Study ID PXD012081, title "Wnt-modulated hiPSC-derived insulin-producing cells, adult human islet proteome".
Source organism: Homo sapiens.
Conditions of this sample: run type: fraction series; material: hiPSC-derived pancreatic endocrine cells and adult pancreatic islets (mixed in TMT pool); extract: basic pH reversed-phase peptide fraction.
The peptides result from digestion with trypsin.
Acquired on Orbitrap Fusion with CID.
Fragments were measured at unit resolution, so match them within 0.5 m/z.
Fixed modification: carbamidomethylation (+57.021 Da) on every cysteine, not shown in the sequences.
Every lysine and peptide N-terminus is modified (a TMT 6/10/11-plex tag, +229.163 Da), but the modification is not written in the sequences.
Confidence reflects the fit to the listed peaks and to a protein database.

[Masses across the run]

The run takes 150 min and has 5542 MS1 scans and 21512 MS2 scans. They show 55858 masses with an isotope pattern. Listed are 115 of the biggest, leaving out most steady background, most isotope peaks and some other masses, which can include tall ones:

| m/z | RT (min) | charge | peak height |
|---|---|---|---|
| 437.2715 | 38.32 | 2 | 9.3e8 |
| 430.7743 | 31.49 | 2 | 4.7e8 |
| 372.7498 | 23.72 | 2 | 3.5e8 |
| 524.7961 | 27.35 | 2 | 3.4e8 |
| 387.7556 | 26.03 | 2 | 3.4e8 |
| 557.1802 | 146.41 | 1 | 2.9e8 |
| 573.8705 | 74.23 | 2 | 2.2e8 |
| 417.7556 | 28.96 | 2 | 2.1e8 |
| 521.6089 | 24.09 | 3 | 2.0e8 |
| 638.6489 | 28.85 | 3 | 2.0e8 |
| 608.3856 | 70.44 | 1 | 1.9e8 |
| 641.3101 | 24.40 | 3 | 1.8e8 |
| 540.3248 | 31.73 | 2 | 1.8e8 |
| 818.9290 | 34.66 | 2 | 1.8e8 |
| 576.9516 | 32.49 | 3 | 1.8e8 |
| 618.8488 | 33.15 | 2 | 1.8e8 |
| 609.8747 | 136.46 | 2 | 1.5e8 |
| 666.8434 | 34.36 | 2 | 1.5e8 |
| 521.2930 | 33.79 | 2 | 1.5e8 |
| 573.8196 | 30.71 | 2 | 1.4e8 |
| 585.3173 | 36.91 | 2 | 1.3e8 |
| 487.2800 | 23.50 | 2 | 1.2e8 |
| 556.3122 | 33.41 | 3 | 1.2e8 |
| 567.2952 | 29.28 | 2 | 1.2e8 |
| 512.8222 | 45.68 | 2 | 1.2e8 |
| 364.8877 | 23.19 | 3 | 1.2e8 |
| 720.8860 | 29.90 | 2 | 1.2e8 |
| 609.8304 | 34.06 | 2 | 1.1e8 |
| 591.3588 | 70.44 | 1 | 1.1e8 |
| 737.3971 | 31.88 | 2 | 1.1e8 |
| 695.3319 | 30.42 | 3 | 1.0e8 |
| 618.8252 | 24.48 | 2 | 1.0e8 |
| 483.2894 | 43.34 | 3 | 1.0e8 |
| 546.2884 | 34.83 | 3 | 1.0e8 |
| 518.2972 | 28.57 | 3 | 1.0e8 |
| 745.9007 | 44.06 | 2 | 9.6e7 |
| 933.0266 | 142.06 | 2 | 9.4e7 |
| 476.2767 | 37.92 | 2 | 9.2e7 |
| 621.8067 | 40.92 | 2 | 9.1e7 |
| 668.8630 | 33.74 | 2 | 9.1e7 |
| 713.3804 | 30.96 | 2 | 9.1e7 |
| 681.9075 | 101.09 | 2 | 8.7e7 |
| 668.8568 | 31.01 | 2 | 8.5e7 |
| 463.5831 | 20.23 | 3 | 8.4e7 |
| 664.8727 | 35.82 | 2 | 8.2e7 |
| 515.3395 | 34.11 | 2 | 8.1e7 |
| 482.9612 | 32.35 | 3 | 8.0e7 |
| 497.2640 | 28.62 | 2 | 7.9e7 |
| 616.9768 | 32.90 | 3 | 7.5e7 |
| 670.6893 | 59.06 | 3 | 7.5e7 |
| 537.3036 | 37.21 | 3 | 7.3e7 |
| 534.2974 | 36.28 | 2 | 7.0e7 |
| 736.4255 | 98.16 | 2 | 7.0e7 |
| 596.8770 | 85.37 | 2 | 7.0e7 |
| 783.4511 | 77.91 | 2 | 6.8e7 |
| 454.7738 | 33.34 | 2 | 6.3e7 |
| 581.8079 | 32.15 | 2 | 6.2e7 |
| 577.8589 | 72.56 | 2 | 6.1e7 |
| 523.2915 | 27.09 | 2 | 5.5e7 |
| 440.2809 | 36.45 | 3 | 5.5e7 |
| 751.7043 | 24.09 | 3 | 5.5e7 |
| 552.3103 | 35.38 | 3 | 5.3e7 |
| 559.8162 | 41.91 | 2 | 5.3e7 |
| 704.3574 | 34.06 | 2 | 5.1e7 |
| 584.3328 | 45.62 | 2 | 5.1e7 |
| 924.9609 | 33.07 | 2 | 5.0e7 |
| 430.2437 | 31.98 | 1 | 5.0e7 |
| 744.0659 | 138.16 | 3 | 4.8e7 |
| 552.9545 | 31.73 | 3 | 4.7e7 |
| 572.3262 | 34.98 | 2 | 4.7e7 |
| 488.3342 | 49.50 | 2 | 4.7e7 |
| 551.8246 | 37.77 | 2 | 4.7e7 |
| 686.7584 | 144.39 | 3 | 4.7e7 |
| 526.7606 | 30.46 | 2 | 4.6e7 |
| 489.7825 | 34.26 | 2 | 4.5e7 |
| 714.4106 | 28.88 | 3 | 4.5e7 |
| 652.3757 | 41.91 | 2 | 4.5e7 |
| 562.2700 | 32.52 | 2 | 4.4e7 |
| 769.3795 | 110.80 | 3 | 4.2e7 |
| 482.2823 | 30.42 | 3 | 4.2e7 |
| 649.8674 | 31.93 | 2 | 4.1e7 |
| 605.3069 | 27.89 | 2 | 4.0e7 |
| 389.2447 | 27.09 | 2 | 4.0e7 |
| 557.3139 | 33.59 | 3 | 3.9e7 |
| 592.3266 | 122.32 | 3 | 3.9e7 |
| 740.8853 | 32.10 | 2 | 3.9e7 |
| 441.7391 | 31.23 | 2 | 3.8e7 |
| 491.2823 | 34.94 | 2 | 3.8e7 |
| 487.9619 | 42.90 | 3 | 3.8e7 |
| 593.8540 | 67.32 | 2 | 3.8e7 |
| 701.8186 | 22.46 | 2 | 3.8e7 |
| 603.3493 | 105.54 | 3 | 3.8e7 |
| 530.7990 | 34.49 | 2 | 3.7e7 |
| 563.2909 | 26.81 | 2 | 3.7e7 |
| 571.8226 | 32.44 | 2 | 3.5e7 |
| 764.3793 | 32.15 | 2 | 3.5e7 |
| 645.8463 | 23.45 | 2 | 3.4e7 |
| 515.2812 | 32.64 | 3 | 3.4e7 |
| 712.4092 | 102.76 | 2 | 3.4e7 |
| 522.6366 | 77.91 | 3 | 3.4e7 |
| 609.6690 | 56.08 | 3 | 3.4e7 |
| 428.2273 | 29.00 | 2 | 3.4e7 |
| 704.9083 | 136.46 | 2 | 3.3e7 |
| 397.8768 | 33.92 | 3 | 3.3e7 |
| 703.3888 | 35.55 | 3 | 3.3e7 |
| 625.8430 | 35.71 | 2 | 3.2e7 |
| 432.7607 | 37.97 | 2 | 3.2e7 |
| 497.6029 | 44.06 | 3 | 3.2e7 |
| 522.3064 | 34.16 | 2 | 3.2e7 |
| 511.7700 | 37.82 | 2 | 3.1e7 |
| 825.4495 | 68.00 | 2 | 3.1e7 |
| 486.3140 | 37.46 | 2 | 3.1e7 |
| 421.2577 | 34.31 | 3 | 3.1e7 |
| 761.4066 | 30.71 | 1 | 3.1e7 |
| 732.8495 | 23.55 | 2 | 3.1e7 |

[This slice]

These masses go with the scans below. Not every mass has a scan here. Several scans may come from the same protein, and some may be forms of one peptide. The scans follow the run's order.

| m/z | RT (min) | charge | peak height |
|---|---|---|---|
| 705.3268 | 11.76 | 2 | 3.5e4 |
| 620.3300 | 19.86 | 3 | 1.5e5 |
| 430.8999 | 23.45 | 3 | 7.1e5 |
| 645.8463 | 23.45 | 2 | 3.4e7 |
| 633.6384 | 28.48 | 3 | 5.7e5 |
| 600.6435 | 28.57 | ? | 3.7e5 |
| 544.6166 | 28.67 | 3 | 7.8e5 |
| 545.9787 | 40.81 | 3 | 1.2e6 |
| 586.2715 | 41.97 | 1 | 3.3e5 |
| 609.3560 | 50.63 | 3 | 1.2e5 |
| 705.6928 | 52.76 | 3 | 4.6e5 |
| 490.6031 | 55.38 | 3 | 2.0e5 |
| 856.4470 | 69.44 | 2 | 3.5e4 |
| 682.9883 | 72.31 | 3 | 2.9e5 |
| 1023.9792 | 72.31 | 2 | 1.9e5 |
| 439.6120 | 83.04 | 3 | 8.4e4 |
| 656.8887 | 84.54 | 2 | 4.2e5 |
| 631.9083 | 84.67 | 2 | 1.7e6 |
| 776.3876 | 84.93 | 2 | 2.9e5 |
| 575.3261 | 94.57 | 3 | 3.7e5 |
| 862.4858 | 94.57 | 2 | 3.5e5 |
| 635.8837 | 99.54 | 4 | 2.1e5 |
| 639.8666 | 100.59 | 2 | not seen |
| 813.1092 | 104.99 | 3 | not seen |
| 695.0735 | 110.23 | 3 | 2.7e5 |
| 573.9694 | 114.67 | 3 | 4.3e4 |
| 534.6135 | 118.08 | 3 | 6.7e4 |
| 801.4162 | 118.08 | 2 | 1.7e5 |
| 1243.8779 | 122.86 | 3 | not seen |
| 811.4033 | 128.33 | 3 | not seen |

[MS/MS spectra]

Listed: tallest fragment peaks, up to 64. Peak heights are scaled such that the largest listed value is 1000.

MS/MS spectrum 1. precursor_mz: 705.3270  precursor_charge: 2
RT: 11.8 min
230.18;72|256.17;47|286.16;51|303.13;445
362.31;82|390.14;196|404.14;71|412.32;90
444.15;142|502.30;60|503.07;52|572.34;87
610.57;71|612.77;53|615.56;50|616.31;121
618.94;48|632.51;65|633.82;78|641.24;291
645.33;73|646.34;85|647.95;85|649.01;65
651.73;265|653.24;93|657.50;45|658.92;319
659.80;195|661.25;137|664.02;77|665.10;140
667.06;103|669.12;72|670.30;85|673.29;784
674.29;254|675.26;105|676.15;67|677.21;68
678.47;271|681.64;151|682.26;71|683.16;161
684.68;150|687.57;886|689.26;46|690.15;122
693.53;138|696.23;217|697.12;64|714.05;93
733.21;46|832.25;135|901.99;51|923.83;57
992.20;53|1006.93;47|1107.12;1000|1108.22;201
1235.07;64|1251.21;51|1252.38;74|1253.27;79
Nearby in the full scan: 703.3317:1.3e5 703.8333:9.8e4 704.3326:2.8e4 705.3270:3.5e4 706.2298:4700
Peak assignments:
303.13,y2
677.21,y5
646.34,b4
733.21,b5
832.25,b6
992.20,b7
1107.12,b8
286.16,y2-NH3
696.23,precursor-H2O++
1108.22,b8 isotope
Top hit: GQACSVCDQR (high, 98%)
Protein: Zinc finger and BTB domain-containing protein 39 (ZBTB39, O15060)

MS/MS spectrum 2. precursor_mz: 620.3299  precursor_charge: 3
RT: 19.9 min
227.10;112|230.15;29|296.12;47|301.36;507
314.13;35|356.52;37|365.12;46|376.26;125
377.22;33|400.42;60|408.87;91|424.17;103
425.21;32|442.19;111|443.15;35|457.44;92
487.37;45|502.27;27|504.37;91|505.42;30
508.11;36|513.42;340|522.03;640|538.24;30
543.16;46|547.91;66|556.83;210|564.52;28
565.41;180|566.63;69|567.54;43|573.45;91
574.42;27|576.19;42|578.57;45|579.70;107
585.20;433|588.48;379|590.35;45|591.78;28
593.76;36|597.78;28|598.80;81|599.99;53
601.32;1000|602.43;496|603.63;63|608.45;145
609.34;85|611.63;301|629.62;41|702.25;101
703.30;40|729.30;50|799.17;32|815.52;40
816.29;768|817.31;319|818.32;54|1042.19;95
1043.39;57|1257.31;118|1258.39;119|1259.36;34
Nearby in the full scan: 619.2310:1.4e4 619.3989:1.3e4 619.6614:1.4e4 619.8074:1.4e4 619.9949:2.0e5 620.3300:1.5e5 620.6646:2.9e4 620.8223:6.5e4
Peak assignments:
376.26,y1
504.37,y2
601.32,y3
301.36,y3++
729.30,y4
365.12,y4++
573.45,b3
702.25,b4
457.44,b6++
565.41,b8++
1257.31,b9
408.87,y5++ or b5++
522.03,y7++ or b7++
816.29,y5 or b5
1042.19,b7 or y7
377.22,y1 isotope
505.42,y2 isotope
574.42,b3 isotope
602.43,y3 isotope
703.30,b4 isotope
Top hit: SQQENPESQPQK at M+1 (fairly high, 90%)

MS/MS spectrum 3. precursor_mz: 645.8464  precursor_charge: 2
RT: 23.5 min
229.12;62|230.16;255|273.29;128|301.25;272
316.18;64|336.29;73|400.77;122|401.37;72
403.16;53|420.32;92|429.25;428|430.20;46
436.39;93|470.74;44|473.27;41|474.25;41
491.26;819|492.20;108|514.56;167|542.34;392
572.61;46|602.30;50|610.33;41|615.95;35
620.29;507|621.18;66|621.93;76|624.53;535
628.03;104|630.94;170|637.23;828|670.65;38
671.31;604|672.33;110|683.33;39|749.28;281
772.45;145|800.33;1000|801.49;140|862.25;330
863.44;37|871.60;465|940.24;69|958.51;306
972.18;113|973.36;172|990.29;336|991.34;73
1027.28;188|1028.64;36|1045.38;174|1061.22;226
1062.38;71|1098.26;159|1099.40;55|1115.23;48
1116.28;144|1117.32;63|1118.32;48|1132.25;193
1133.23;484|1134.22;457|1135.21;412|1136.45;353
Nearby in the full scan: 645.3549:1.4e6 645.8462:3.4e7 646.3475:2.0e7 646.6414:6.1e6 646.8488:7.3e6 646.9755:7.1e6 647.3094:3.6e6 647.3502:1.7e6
Peak assignments:
420.32,y4
491.26,y5
620.29,y6
749.28,y7
862.25,y8
990.29,y9
301.25,b1
429.25,b2
542.34,b3
671.31,b4
800.33,b5
871.60,b6
958.51,b7
1045.38,b8
229.12,y2-NH3
316.18,y3-NH3
403.16,y4-NH3
473.27,y5-H2O
602.30,y6-H2O
973.36,y9-NH3
1028.64,b8-NH3
273.29,a1
401.37,a2
772.45,a5
637.23,precursor-H2O++
430.20,b2 isotope
492.20,y5 isotope
621.18,y6 isotope
672.33,b4 isotope
801.49,b5 isotope
863.44,y8 isotope
991.34,y9 isotope
Top hit: AQLEEASSAR (high, 99%)
Protein: Alpha-internexin (INA, Q16352)

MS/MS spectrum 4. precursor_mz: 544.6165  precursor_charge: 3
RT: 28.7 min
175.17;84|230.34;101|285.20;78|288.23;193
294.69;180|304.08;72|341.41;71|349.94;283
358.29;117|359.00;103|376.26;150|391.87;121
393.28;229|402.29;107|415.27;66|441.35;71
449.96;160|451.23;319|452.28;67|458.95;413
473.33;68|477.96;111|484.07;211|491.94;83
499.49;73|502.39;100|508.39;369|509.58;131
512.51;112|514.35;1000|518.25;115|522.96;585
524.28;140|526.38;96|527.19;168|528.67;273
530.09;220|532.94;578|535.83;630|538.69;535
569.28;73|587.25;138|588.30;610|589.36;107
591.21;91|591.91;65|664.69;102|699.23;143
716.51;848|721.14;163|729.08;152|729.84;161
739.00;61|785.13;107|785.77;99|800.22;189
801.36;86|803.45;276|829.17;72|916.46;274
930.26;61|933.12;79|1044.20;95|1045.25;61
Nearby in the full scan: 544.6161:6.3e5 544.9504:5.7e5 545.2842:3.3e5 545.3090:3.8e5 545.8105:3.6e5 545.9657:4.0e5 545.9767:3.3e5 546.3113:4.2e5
Peak assignments:
175.17,y1
304.08,y2
451.23,y3
588.30,y4
415.27,y6++
391.87,y9+++
358.29,b1
803.45,b5
402.29,b5++
522.96,b7++
591.21,b8++
729.84,b10++
441.35,b2-H2O
569.28,b3-H2O
393.28,b5-H2O++
449.96,b6-H2O++ or y7-H2O++
458.95,b6++ or y7++
587.25,b3 or y9++
716.51,b4 or y5
916.46,y7 or b6
538.69,precursor-H2O+++
452.28,y3 isotope
589.36,y4 isotope
Top hit: QTQESIQHFER (high, 99%)
Protein: Putative monooxygenase p33MONOX (KIAA1191, Q96A73)

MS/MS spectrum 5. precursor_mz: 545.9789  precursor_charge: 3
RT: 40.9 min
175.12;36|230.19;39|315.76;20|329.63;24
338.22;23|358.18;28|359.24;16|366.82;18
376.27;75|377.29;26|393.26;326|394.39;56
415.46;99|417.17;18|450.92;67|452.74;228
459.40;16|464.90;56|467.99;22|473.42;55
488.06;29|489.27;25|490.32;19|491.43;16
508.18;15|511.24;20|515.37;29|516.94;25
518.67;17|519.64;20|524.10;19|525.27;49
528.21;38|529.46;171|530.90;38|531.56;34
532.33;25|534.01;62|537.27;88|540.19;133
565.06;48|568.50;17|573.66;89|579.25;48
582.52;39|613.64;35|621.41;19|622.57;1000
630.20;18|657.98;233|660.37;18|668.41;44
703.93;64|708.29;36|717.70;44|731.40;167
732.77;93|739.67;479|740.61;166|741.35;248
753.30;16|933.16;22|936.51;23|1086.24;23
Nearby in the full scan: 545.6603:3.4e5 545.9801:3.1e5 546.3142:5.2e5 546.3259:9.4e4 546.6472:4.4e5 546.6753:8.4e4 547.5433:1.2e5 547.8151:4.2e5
Peak assignments:
175.12,y1
393.26,y3
579.25,y5
708.29,y6
668.41,y10++
358.18,b3++
415.46,b4++
464.90,b5++
529.46,b6++
565.06,b7++
622.57,b8++
657.98,b9++
731.40,b10++
540.19,precursor-H2O+++
394.39,y3 isotope
Top hit: AKGNVEADAFR (high, 99%)
Protein: F-box only protein 22 (FBXO22, Q8NEZ5)

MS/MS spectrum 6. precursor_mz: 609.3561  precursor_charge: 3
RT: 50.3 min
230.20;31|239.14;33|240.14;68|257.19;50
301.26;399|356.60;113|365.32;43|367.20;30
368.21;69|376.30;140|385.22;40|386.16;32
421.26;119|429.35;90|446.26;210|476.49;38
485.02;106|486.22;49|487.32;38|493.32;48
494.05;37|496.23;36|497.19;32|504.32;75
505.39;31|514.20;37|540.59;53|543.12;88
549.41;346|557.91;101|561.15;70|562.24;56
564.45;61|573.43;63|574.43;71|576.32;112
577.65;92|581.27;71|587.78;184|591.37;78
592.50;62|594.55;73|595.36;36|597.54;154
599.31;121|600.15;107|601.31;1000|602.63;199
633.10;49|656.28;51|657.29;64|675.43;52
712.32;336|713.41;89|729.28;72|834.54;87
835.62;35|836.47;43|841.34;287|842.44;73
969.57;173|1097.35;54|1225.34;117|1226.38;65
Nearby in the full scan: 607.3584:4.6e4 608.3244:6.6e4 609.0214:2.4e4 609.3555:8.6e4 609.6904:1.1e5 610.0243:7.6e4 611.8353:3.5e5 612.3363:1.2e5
Peak assignments:
376.30,y1
504.32,y2
601.31,y3
301.26,y3++
729.28,y4
365.32,y4++
429.35,y5++
493.32,y6++
557.91,y7++
599.31,b3
712.32,b4
841.34,b5
421.26,b5++
969.57,b6
549.41,b7++
581.27,b3-H2O
485.02,b6++ or y6-NH3++
505.39,y2 isotope
713.41,b4 isotope
842.44,b5 isotope
Top hit: QQLLEQQQPQK (high, 99%)
Protein: SR-related and CTD-associated factor 8 (SCAF8, Q9UPN6)

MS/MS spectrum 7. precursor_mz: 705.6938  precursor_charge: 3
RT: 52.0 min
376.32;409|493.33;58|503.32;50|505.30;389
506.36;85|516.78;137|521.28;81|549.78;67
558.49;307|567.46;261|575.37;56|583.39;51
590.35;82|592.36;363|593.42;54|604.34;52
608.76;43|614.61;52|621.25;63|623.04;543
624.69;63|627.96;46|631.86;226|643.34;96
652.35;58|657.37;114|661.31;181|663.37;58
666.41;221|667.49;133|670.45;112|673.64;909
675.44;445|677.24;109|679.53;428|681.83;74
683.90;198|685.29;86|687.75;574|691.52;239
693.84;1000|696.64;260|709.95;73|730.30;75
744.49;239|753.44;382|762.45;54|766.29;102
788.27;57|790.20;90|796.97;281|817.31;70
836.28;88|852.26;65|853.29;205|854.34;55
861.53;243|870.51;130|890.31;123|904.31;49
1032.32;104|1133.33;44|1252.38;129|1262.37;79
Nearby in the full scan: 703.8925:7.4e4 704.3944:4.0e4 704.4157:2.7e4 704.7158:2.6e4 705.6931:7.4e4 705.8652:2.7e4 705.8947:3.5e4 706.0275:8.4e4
Peak assignments:
376.32,y1
505.30,y2
592.36,y3
679.53,y4
766.29,y5
663.37,y10++
503.32,b2
590.35,b3
516.78,b7++
567.46,b8++
631.86,b9++
675.44,b10++
870.51,b14++
575.37,y3-NH3
661.31,y4-H2O
558.49,b8-H2O++
623.04,b9-H2O++
666.41,b10-H2O++
709.95,b11-H2O++
753.44,b12-H2O++
796.97,b13-H2O++
861.53,b14-H2O++
506.36,y2 isotope
593.42,y3 isotope
Top hit: LCSLSNQTESSSSEK (high, 99%)
Protein: Probable E3 ubiquitin-protein ligase HECTD4 (HECTD4, Q9Y4D8)

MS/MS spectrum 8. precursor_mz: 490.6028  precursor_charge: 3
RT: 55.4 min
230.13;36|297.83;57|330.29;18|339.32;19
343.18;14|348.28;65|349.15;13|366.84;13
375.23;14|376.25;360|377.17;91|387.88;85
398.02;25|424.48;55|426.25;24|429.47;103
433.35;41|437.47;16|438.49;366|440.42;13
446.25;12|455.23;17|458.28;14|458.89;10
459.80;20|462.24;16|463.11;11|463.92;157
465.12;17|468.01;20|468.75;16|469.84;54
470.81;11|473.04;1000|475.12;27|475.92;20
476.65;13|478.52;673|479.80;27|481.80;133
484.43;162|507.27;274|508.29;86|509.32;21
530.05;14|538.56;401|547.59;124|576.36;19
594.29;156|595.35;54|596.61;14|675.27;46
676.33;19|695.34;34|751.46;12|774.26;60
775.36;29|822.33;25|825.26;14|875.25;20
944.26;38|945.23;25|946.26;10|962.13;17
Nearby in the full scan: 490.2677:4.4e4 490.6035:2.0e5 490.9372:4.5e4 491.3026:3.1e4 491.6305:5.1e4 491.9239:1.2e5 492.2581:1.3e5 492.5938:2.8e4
Peak assignments:
376.25,y1
507.27,y2
594.29,y3
297.83,y3++
695.34,y4
348.28,y4++
675.27,b4
774.26,b5
387.88,b5++
438.49,b6++
481.80,b7++
547.59,b8++
429.47,b6-H2O++
473.04,b7-H2O++
538.56,b8-H2O++
484.43,precursor-H2O+++
377.17,y1 isotope
508.29,y2 isotope
595.35,y3 isotope
676.33,b4 isotope
775.36,b5 isotope
Top hit: CGVEVTSMK at M+1 (high, 99%)
Protein: Long-chain-fatty-acid--CoA ligase 1 (ACSL1, P33121)

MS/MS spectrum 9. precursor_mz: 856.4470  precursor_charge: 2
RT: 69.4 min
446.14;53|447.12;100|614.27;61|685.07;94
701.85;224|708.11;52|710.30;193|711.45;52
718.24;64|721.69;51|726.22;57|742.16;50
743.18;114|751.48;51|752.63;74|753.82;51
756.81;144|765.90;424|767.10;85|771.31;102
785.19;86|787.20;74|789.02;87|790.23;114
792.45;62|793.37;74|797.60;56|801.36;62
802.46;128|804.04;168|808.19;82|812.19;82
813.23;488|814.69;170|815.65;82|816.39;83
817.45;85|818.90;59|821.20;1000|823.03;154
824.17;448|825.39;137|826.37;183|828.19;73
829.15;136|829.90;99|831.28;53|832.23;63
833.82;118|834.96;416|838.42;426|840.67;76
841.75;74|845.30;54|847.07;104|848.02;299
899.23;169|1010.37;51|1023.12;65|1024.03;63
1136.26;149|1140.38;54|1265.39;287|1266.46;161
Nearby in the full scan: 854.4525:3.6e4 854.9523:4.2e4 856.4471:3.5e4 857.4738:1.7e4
Peak assignments:
447.12,y3
802.46,y6
899.23,y7
446.14,b2
614.27,b4
685.07,b5
813.23,b6
1265.39,b10
701.85,b11++
765.90,b12++
1010.37,y8-NH3
785.19,y6-NH3 or a6
847.07,precursor-H2O++
Top hit: ESPAAQPLLEHQY (high, 99%)
Protein: Pecanex-like protein 3 (PCNX3, Q9H6A9)

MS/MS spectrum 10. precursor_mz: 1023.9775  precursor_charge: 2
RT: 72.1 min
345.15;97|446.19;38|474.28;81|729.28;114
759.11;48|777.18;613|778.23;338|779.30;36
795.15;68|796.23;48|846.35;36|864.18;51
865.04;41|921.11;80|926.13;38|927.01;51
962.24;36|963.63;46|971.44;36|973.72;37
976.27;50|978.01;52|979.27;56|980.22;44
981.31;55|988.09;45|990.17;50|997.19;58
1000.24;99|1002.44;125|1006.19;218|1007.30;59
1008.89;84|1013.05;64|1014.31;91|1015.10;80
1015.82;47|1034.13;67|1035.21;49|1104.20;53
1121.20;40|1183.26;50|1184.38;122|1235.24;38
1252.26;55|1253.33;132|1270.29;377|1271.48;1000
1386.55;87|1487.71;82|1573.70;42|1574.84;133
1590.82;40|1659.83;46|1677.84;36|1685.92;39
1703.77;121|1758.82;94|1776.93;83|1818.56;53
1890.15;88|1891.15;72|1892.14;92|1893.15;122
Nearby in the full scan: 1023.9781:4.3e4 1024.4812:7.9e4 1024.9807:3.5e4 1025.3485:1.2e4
Peak assignments:
795.15,y7
926.13,y8
1183.26,y11
1270.29,y12
1573.70,y15
345.15,b1
474.28,b2
777.18,b5
864.18,b6
921.11,b7
1121.20,b9
1253.33,y12-NH3
759.11,b5-H2O
846.35,b6-H2O
446.19,a2
778.23,b5 isotope
Top hit: DESTDSGLSMSSYSVPR (high, 99%)
Protein: Transcriptional coactivator YAP1 (YAP1, P46937)

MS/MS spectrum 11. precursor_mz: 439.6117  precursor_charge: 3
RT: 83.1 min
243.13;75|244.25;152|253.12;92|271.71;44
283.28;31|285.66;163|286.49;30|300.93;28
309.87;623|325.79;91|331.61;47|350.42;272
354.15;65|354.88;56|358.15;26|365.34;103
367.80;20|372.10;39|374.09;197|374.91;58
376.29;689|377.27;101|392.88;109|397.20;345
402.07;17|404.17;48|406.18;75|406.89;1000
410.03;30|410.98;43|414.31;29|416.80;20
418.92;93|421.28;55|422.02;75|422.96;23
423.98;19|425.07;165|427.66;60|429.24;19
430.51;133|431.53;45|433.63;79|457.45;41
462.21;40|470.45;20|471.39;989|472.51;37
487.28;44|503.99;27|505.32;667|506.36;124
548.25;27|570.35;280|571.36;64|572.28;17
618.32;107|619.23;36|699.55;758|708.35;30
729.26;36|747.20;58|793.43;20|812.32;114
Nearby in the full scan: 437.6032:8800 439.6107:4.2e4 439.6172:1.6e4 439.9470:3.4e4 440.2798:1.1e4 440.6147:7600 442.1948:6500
Peak assignments:
376.29,y1
505.32,y2
253.12,y2++
618.32,y3
309.87,y3++
374.09,y4++
358.15,b1
570.35,b3
285.66,b3++
699.55,b4
350.42,b4++
812.32,b5
406.89,b5++
487.28,y2-H2O
365.34,y4-H2O++
471.39,b2 or b6++
377.27,y1 isotope
506.36,y2 isotope
571.36,b3 isotope
619.23,y3 isotope
Top hit: QLVEIEK (fairly high, 90%) or QLVELEK (very low, 5%)
Leucine and isoleucine cannot be told apart here.
Protein: Haptoglobin (HP, P00738) (or a close relative)

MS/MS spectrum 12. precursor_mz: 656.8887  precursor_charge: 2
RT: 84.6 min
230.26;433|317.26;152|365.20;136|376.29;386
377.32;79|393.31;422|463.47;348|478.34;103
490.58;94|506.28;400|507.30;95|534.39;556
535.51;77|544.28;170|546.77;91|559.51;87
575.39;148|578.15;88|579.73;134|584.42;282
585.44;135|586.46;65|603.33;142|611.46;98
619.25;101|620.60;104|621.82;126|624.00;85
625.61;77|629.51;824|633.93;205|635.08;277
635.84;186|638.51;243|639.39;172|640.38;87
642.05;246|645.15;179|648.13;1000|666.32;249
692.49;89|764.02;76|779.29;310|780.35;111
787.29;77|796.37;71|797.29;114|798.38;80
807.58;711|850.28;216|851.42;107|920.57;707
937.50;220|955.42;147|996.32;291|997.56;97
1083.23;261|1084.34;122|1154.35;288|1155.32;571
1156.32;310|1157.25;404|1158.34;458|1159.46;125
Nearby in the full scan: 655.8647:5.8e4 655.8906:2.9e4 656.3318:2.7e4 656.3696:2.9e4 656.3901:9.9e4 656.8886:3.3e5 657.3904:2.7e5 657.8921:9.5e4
Peak assignments:
376.29,y1
463.47,y2
534.39,y3
807.58,y5
920.57,y6
393.31,b1
506.28,b2
666.32,b3
779.29,b4
937.50,b6
365.20,a1
478.34,a2
638.51,a3
648.13,precursor-H2O++
377.32,y1 isotope
507.30,b2 isotope
535.51,y3 isotope
780.35,b4 isotope
Top hit: YLCIASK (high, 99%)
Protein: Protein strawberry notch homolog 1 (SBNO1, A3KN83)

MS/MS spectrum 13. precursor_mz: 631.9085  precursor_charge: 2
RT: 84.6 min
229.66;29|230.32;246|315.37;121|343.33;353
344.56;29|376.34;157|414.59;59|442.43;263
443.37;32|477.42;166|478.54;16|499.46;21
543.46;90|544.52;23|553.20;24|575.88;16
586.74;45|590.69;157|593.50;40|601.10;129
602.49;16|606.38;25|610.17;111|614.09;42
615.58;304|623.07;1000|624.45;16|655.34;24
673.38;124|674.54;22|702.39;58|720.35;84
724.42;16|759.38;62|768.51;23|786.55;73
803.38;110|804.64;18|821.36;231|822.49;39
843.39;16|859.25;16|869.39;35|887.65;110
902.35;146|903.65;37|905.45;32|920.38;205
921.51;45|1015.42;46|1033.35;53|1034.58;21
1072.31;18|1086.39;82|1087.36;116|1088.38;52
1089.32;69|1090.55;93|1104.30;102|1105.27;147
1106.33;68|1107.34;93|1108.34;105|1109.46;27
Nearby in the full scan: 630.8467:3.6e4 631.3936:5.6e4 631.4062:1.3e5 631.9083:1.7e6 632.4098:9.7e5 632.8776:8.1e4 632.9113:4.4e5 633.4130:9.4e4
Peak assignments:
376.34,y1
477.42,y2
804.64,y5
786.55,b5
887.65,b6
442.43,b2-NH3
768.51,b5-H2O
623.07,precursor-H2O++
443.37,b2-NH3 isotope
478.54,y2 isotope
Top hit: QTITLTK (medium, 65%)
Protein: Protein strawberry notch homolog 1 (SBNO1, A3KN83), if the peptide is right

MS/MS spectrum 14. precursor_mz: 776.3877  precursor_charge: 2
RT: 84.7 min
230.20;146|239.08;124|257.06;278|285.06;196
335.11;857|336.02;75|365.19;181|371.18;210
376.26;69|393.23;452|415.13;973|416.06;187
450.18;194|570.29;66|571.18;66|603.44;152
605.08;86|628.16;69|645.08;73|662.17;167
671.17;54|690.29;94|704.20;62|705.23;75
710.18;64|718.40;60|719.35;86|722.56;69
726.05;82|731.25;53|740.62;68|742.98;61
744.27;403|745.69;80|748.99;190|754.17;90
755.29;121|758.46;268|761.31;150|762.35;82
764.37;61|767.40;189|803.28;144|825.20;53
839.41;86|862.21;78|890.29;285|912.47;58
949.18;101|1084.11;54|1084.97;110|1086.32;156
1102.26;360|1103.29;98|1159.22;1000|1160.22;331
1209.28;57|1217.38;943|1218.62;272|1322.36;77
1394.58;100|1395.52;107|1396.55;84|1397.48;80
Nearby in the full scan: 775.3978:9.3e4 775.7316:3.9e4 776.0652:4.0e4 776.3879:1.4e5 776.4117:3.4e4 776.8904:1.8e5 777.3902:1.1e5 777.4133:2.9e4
Peak assignments:
335.11,y2
450.18,y3
662.17,y5
748.99,y6
862.21,y7
949.18,y8
1159.22,y10
393.23,b1
690.29,b4
803.28,b5
890.29,b6
1102.26,b8
1217.38,b9
645.08,y5-NH3
731.25,y6-H2O
365.19,a1
767.40,precursor-H2O++
1103.29,b8 isotope
1160.22,y10 isotope
Top hit: YPLSLSPDDCR (high, 99%)
Protein: Stromelysin-3 (MMP11, P24347)

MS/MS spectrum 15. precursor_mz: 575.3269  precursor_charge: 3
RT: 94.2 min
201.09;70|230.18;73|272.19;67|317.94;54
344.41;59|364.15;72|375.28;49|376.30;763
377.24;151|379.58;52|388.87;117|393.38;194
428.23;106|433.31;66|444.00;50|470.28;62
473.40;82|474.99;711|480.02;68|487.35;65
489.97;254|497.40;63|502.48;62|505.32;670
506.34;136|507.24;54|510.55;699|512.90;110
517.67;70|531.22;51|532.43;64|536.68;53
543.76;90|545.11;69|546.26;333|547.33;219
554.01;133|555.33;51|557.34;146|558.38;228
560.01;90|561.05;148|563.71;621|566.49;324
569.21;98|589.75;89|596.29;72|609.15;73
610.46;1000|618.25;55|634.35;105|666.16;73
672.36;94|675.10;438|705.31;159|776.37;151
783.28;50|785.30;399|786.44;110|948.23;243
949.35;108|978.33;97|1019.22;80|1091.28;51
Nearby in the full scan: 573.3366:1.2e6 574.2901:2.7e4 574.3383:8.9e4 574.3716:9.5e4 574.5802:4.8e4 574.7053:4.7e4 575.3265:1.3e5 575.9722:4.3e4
Peak assignments:
376.30,y1
505.32,y2
705.31,y4
776.37,y5
388.87,y5++
470.28,y6++
558.38,b3
672.36,b4
785.30,b5
393.38,b5++
948.23,b6
474.99,b6++
510.55,b7++
610.46,b9++
675.10,b10++
487.35,y2-H2O
377.24,y1 isotope
506.34,y2 isotope
786.44,b5 isotope
949.35,b6 isotope
Top hit: TLNNLYAEAEK (high, 98%)
Protein: Golgin subfamily A member 7 (GOLGA7, Q7Z5G4)

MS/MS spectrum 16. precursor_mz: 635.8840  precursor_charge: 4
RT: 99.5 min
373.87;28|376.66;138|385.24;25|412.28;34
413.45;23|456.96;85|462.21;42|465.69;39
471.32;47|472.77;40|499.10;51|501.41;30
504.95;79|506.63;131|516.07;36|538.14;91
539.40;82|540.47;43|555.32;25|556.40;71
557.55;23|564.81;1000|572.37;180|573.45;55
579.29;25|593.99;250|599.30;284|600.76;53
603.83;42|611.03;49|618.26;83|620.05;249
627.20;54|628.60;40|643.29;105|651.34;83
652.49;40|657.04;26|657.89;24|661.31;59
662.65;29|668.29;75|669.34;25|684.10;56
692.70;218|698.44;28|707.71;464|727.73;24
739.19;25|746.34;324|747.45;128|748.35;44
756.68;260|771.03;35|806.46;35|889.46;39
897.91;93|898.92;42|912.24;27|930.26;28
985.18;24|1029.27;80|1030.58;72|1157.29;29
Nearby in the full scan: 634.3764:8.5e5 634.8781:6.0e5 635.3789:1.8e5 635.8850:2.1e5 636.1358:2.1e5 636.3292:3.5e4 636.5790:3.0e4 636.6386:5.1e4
Peak assignments:
572.37,y3
1030.58,y5
564.81,y6++
692.70,y8++
756.68,y9++
897.91,y12++
599.30,y12+++
471.32,b2
618.26,b3
746.34,b4
579.29,b8++
643.29,b9++
707.71,b10++
573.45,y3 isotope
747.45,b4 isotope
Top hit: QIFQPSVQQQPTKPVK (high, 99%)
Protein: Zinc finger MYM-type protein 2 (ZMYM2, Q9UBW7)

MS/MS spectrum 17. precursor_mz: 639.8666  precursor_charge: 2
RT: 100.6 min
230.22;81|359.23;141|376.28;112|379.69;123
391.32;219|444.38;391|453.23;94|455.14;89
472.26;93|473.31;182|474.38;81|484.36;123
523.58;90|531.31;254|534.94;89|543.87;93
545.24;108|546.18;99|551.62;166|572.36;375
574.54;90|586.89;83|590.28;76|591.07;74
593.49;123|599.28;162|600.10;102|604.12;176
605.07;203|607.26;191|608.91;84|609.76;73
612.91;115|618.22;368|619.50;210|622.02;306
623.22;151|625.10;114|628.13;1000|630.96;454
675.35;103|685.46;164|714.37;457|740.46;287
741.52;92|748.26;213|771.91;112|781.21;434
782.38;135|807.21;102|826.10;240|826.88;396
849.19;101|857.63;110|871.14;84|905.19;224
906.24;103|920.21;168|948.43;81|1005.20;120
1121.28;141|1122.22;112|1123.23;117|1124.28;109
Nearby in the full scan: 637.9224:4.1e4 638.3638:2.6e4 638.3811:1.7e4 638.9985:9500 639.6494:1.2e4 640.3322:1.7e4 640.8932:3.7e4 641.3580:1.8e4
Peak assignments:
531.31,y5
807.21,y7
359.23,b1
472.26,b2
748.26,b4
948.43,b6
444.38,a2
630.96,precursor-H2O++
Top hit: ELFETVGVR (high, 99%)
Protein: Sacsin (SACS, Q9NZJ4)

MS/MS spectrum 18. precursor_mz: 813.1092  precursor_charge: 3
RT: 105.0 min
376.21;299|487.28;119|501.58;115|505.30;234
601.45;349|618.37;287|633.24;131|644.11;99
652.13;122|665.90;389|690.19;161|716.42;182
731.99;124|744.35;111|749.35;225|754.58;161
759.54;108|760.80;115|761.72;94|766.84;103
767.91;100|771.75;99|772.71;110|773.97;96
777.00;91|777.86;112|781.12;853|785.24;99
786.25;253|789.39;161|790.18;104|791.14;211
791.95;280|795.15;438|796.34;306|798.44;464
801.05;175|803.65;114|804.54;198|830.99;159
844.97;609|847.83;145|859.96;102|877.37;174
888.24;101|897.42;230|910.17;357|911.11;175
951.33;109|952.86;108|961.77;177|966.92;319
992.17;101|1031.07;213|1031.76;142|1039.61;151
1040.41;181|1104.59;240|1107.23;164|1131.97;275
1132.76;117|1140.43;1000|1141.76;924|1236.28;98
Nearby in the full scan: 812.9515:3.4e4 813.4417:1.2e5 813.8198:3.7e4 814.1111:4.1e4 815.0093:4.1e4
Peak assignments:
376.21,y1
505.30,y2
618.37,y3
749.35,y4
877.37,y5
897.42,y11++
1040.41,y14++
644.11,b4
601.45,b7++
665.90,b8++
716.42,b9++
781.12,b10++
844.97,b11++
910.17,b12++
966.92,b13++
487.28,a3 or y2-H2O
Top hit: EGVEKAEETEQMIEK (high, 99%)
Protein: Synaptic vesicle membrane protein VAT-1 homolog-like (VAT1L, Q9HCJ6)

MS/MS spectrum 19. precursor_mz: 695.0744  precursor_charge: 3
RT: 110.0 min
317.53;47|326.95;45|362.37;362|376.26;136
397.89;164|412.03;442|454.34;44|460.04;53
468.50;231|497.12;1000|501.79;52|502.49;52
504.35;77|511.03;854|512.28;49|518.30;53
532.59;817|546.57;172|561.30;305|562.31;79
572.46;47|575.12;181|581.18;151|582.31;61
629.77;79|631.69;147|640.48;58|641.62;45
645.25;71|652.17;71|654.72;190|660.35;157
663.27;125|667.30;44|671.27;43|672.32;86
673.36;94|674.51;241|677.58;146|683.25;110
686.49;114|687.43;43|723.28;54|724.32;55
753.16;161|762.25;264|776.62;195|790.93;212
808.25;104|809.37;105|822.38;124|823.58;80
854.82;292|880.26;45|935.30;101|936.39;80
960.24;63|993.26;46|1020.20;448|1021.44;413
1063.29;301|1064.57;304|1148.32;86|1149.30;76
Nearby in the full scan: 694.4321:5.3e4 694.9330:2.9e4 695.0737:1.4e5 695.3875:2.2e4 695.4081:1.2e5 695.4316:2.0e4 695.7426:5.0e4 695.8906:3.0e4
Peak assignments:
376.26,y1
504.35,y2
561.30,y3
1020.20,y7
546.57,y8++
1148.32,y9
575.12,y9++
631.69,y10++
809.37,y14++
652.17,b4
723.28,b5
362.37,b5++
822.38,b6
412.03,b6++
935.30,b7
468.50,b7++
497.12,b8++
1063.29,b9
532.59,b9++
581.18,b10++
654.72,b11++
762.25,b13++
790.93,b14++
854.82,b15++
671.27,y4-H2O
645.25,b11-H2O++
562.31,y3 isotope
1149.30,y9 isotope
Top hit: VHSVAVIGAPFSQGQK (high, 99%)
Protein: Arginase-2, mitochondrial (ARG2, P78540)

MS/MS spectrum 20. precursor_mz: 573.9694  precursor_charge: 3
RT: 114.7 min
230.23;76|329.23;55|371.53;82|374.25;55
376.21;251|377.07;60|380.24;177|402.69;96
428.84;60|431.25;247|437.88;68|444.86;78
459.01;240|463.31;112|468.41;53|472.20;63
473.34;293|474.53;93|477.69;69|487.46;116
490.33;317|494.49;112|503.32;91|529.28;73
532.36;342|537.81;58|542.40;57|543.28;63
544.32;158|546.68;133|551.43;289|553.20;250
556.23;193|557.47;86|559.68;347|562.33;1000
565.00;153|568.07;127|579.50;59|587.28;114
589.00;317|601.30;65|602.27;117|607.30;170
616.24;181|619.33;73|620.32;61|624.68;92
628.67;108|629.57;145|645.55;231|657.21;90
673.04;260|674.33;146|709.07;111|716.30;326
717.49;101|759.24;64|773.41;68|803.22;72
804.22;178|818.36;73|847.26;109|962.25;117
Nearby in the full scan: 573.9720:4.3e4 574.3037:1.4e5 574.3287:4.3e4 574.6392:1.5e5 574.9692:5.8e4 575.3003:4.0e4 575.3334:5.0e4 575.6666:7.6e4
Peak assignments:
374.25,y3
431.25,y4
544.32,y5
657.21,y6
329.23,y6++
402.69,y7++
529.28,b3
803.22,b5
459.01,b6++
532.36,b7++
589.00,b8++
645.55,b9++
674.33,b10++
773.41,b12++
568.07,precursor-H2O+++
Top hit: MPACNIM(+15.99)LLGAQR (fairly high, 90%)
Protein: U4/U6 small nuclear ribonucleoprotein Prp31 (PRPF31, Q8WWY3)

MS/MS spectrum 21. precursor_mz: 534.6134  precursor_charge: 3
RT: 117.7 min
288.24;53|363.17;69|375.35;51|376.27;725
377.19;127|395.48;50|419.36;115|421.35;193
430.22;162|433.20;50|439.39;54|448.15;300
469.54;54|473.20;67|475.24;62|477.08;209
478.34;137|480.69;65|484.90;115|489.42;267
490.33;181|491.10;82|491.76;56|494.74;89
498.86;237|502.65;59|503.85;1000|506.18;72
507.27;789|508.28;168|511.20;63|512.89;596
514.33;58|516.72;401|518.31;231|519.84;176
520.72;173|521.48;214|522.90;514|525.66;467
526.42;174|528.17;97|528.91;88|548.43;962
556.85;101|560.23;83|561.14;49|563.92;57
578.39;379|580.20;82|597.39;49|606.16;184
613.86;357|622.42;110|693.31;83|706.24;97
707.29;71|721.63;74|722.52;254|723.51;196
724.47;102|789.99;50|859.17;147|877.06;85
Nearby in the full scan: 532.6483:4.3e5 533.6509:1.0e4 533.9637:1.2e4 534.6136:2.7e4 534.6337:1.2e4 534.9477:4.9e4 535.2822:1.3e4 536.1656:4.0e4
Peak assignments:
376.27,y1
507.27,y2
578.39,y3
363.17,y4++
498.86,y7++
475.24,b2
606.16,b3
439.39,b6++
512.89,b7++
548.43,b8++
613.86,b9++
560.23,y3-H2O
503.85,b7-H2O++
528.91,precursor-H2O+++
377.19,y1 isotope
508.28,y2 isotope
Top hit: NMMPSSFAMK (high, 99%)
Protein: Ribosome quality control complex subunit NEMF (NEMF, O60524)

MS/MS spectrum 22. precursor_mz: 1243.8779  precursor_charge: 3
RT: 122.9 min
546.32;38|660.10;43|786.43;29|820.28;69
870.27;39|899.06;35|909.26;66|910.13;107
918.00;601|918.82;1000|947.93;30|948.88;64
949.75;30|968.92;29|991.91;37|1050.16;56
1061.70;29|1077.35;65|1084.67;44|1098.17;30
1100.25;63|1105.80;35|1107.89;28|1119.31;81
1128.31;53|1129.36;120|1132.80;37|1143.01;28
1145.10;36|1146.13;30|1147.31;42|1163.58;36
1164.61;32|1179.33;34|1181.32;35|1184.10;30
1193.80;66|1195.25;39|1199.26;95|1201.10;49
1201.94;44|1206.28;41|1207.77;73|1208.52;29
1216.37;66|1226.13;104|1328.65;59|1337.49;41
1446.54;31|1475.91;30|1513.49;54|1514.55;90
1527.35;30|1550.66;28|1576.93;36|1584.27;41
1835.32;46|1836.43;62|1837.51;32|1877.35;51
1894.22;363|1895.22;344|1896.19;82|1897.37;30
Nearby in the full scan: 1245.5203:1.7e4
Peak assignments:
660.10,y6
820.28,y7
1050.16,y9
1179.33,y10
1513.49,y13
918.82,y17++
968.92,y18++
1077.35,y20++
786.43,b5
1199.26,b10
1328.65,b11
947.93,b16++
910.13,y17-NH3++
1446.54,b26-H2O++
1119.31,y21-NH3++ or y21-H2O++
Top hit: LQSLDLSAAAEM(+15.99)TCGTPPGASCSETECGGPNCR (high, 99%)
Protein: Laminin subunit beta-1 (LAMB1, P07942)

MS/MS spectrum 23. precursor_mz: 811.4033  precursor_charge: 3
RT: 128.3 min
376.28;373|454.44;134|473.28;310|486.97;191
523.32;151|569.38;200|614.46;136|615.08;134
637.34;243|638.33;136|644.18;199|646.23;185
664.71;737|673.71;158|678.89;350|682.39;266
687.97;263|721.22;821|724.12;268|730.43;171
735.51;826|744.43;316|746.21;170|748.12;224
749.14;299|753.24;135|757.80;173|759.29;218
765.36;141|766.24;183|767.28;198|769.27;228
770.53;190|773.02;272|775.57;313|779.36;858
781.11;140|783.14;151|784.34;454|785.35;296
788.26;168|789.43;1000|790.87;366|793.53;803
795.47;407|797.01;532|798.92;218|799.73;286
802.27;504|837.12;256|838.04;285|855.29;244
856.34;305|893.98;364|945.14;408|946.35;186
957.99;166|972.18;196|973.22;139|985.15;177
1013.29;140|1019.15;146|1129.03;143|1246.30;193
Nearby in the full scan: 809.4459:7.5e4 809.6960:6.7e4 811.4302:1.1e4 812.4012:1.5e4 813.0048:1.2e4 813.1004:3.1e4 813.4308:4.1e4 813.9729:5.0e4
Peak assignments:
646.23,y5
759.29,y6
473.28,y8++
454.44,b2
753.24,b5
644.18,b10++
687.97,b11++
744.43,b12++
773.02,b13++
893.98,b15++
678.89,b11-H2O++
735.51,b12-H2O++ or b5-H2O
Top hit: HSAEVAGYQDSIGQ(+0.98)LENDLR (very low, 25%)
Protein: Alpha-internexin (INA, Q16352), if the peptide is right

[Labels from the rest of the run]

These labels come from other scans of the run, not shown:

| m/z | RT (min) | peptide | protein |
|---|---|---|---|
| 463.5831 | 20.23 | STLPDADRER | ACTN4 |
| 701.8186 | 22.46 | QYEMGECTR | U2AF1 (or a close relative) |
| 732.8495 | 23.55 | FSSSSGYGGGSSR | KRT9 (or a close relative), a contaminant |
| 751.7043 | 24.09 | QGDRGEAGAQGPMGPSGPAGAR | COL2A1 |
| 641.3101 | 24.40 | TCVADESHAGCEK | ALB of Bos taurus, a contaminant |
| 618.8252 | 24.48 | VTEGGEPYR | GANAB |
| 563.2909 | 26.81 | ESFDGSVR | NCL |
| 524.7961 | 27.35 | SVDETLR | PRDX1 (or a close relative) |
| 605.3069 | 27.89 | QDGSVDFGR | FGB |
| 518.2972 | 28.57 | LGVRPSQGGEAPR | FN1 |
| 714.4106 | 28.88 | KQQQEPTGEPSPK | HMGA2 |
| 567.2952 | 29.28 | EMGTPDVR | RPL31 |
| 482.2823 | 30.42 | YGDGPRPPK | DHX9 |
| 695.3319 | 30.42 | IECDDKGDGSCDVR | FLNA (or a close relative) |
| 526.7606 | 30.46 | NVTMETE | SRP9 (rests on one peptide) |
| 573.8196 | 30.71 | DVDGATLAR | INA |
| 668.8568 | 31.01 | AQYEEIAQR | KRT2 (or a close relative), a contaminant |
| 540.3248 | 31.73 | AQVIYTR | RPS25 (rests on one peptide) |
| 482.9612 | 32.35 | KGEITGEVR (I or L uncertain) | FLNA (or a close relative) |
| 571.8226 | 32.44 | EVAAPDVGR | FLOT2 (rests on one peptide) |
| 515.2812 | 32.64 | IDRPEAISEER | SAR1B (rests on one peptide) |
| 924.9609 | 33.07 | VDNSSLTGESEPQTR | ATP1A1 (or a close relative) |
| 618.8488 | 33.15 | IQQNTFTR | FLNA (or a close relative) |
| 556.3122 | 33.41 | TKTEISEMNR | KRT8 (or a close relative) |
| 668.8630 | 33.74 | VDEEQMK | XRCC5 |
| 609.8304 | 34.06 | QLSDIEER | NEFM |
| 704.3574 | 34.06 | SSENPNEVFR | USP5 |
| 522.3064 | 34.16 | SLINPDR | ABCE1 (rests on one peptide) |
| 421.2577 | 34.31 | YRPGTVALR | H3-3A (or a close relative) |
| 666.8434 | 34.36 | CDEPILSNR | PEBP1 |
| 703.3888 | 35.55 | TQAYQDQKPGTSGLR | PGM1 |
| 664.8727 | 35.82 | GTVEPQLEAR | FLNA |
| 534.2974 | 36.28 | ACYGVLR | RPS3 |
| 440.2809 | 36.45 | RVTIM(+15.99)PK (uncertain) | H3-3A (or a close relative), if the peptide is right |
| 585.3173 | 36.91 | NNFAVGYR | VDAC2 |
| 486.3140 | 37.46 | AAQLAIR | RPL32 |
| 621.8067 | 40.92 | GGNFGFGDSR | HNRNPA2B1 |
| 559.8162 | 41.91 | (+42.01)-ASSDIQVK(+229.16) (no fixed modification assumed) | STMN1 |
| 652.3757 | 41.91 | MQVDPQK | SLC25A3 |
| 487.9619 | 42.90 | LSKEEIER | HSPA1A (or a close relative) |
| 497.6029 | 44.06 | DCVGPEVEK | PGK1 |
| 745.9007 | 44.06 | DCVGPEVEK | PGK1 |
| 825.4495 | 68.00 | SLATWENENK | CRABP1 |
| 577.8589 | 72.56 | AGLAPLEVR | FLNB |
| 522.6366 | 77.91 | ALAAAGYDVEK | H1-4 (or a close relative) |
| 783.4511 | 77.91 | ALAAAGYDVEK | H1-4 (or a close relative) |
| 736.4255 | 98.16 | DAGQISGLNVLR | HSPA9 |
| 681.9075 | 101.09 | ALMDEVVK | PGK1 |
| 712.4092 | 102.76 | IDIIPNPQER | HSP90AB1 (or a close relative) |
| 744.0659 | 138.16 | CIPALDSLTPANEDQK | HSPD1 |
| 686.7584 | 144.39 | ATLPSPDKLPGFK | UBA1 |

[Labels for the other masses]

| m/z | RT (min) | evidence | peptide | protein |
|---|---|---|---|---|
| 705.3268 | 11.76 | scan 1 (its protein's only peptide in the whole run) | GQACSVCDQR | ZBTB39 (rests on one peptide) |
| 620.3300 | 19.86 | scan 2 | SQQENPESQPQK at M+1 | - |
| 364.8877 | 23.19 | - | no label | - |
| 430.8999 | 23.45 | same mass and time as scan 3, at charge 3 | AQLEEASSAR | INA |
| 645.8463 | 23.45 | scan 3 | AQLEEASSAR | INA |
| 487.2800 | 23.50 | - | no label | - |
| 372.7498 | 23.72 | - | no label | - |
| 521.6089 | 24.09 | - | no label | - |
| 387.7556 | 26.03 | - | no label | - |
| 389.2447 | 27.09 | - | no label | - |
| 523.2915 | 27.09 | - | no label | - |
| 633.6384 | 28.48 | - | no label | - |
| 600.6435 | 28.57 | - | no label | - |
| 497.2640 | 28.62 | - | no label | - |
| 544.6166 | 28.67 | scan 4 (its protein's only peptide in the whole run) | QTQESIQHFER | KIAA1191 (rests on one peptide) |
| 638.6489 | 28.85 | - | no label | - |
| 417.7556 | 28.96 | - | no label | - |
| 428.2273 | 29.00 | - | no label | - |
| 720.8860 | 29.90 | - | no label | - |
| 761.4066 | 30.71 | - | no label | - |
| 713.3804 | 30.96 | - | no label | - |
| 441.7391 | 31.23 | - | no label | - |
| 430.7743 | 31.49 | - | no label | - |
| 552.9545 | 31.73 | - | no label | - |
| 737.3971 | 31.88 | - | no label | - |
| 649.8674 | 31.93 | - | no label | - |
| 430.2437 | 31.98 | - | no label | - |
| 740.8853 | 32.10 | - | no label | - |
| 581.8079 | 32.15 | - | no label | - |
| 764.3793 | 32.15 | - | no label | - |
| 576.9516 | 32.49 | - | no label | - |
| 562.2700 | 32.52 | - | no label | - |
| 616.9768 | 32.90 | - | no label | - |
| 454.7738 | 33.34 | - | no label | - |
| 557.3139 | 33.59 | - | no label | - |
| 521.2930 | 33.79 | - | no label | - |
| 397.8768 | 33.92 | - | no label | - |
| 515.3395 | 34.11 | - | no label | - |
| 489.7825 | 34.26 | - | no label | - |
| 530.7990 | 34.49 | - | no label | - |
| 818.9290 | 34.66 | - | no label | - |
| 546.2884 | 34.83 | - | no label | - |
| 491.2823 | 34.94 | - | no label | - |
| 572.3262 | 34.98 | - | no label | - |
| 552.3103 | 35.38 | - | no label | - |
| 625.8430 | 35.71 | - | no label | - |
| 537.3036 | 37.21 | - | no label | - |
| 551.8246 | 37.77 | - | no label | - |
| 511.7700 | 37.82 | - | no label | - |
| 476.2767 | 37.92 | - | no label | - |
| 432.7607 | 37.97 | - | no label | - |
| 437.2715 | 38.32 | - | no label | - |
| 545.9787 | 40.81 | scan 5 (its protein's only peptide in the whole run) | AKGNVEADAFR | FBXO22 (rests on one peptide) |
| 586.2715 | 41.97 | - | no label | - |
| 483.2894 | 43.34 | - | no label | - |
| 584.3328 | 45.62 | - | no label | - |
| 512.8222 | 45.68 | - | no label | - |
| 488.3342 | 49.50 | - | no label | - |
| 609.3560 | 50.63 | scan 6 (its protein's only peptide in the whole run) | QQLLEQQQPQK | SCAF8 (rests on one peptide) |
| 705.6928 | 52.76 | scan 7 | LCSLSNQTESSSSEK | HECTD4 |
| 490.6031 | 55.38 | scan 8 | CGVEVTSMK at M+1 | ACSL1 |
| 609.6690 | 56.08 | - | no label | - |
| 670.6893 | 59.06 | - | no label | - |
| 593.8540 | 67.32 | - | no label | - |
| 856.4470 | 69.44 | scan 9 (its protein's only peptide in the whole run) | ESPAAQPLLEHQY | PCNX3 (rests on one peptide) |
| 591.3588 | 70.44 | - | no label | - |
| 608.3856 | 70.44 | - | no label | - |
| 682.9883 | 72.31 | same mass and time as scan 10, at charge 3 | DESTDSGLSMSSYSVPR | YAP1 |
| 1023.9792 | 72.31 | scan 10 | DESTDSGLSMSSYSVPR | YAP1 |
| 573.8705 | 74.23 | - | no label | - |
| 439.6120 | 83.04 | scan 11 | QLVEIEK | HP (or a close relative) |
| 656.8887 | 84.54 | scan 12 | YLCIASK | SBNO1 |
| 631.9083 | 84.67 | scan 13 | QTITLTK (uncertain) | SBNO1, if the peptide is right |
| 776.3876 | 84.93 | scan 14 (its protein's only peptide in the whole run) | YPLSLSPDDCR | MMP11 (rests on one peptide) |
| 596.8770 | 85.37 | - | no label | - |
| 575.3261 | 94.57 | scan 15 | TLNNLYAEAEK | GOLGA7 |
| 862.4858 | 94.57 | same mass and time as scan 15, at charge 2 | TLNNLYAEAEK | GOLGA7 |
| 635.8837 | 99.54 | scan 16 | QIFQPSVQQQPTKPVK | ZMYM2 |
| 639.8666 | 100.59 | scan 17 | ELFETVGVR | SACS |
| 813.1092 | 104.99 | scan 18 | EGVEKAEETEQMIEK | VAT1L |
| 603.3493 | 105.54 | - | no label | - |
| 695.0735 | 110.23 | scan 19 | VHSVAVIGAPFSQGQK | ARG2 |
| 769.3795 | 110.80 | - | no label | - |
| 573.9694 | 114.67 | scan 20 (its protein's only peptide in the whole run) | MPACNIM(+15.99)LLGAQR | PRPF31 (rests on one peptide) |
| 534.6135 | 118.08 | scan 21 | NMMPSSFAMK | NEMF |
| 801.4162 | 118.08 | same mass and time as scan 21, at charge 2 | NMMPSSFAMK | NEMF |
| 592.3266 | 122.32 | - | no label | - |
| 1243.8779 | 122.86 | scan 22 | LQSLDLSAAAEM(+15.99)TCGTPPGASCSETECGGPNCR | LAMB1 |
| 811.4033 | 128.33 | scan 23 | HSAEVAGYQDSIGQ(+0.98)LENDLR (only a guess) | INA, if the peptide is right |
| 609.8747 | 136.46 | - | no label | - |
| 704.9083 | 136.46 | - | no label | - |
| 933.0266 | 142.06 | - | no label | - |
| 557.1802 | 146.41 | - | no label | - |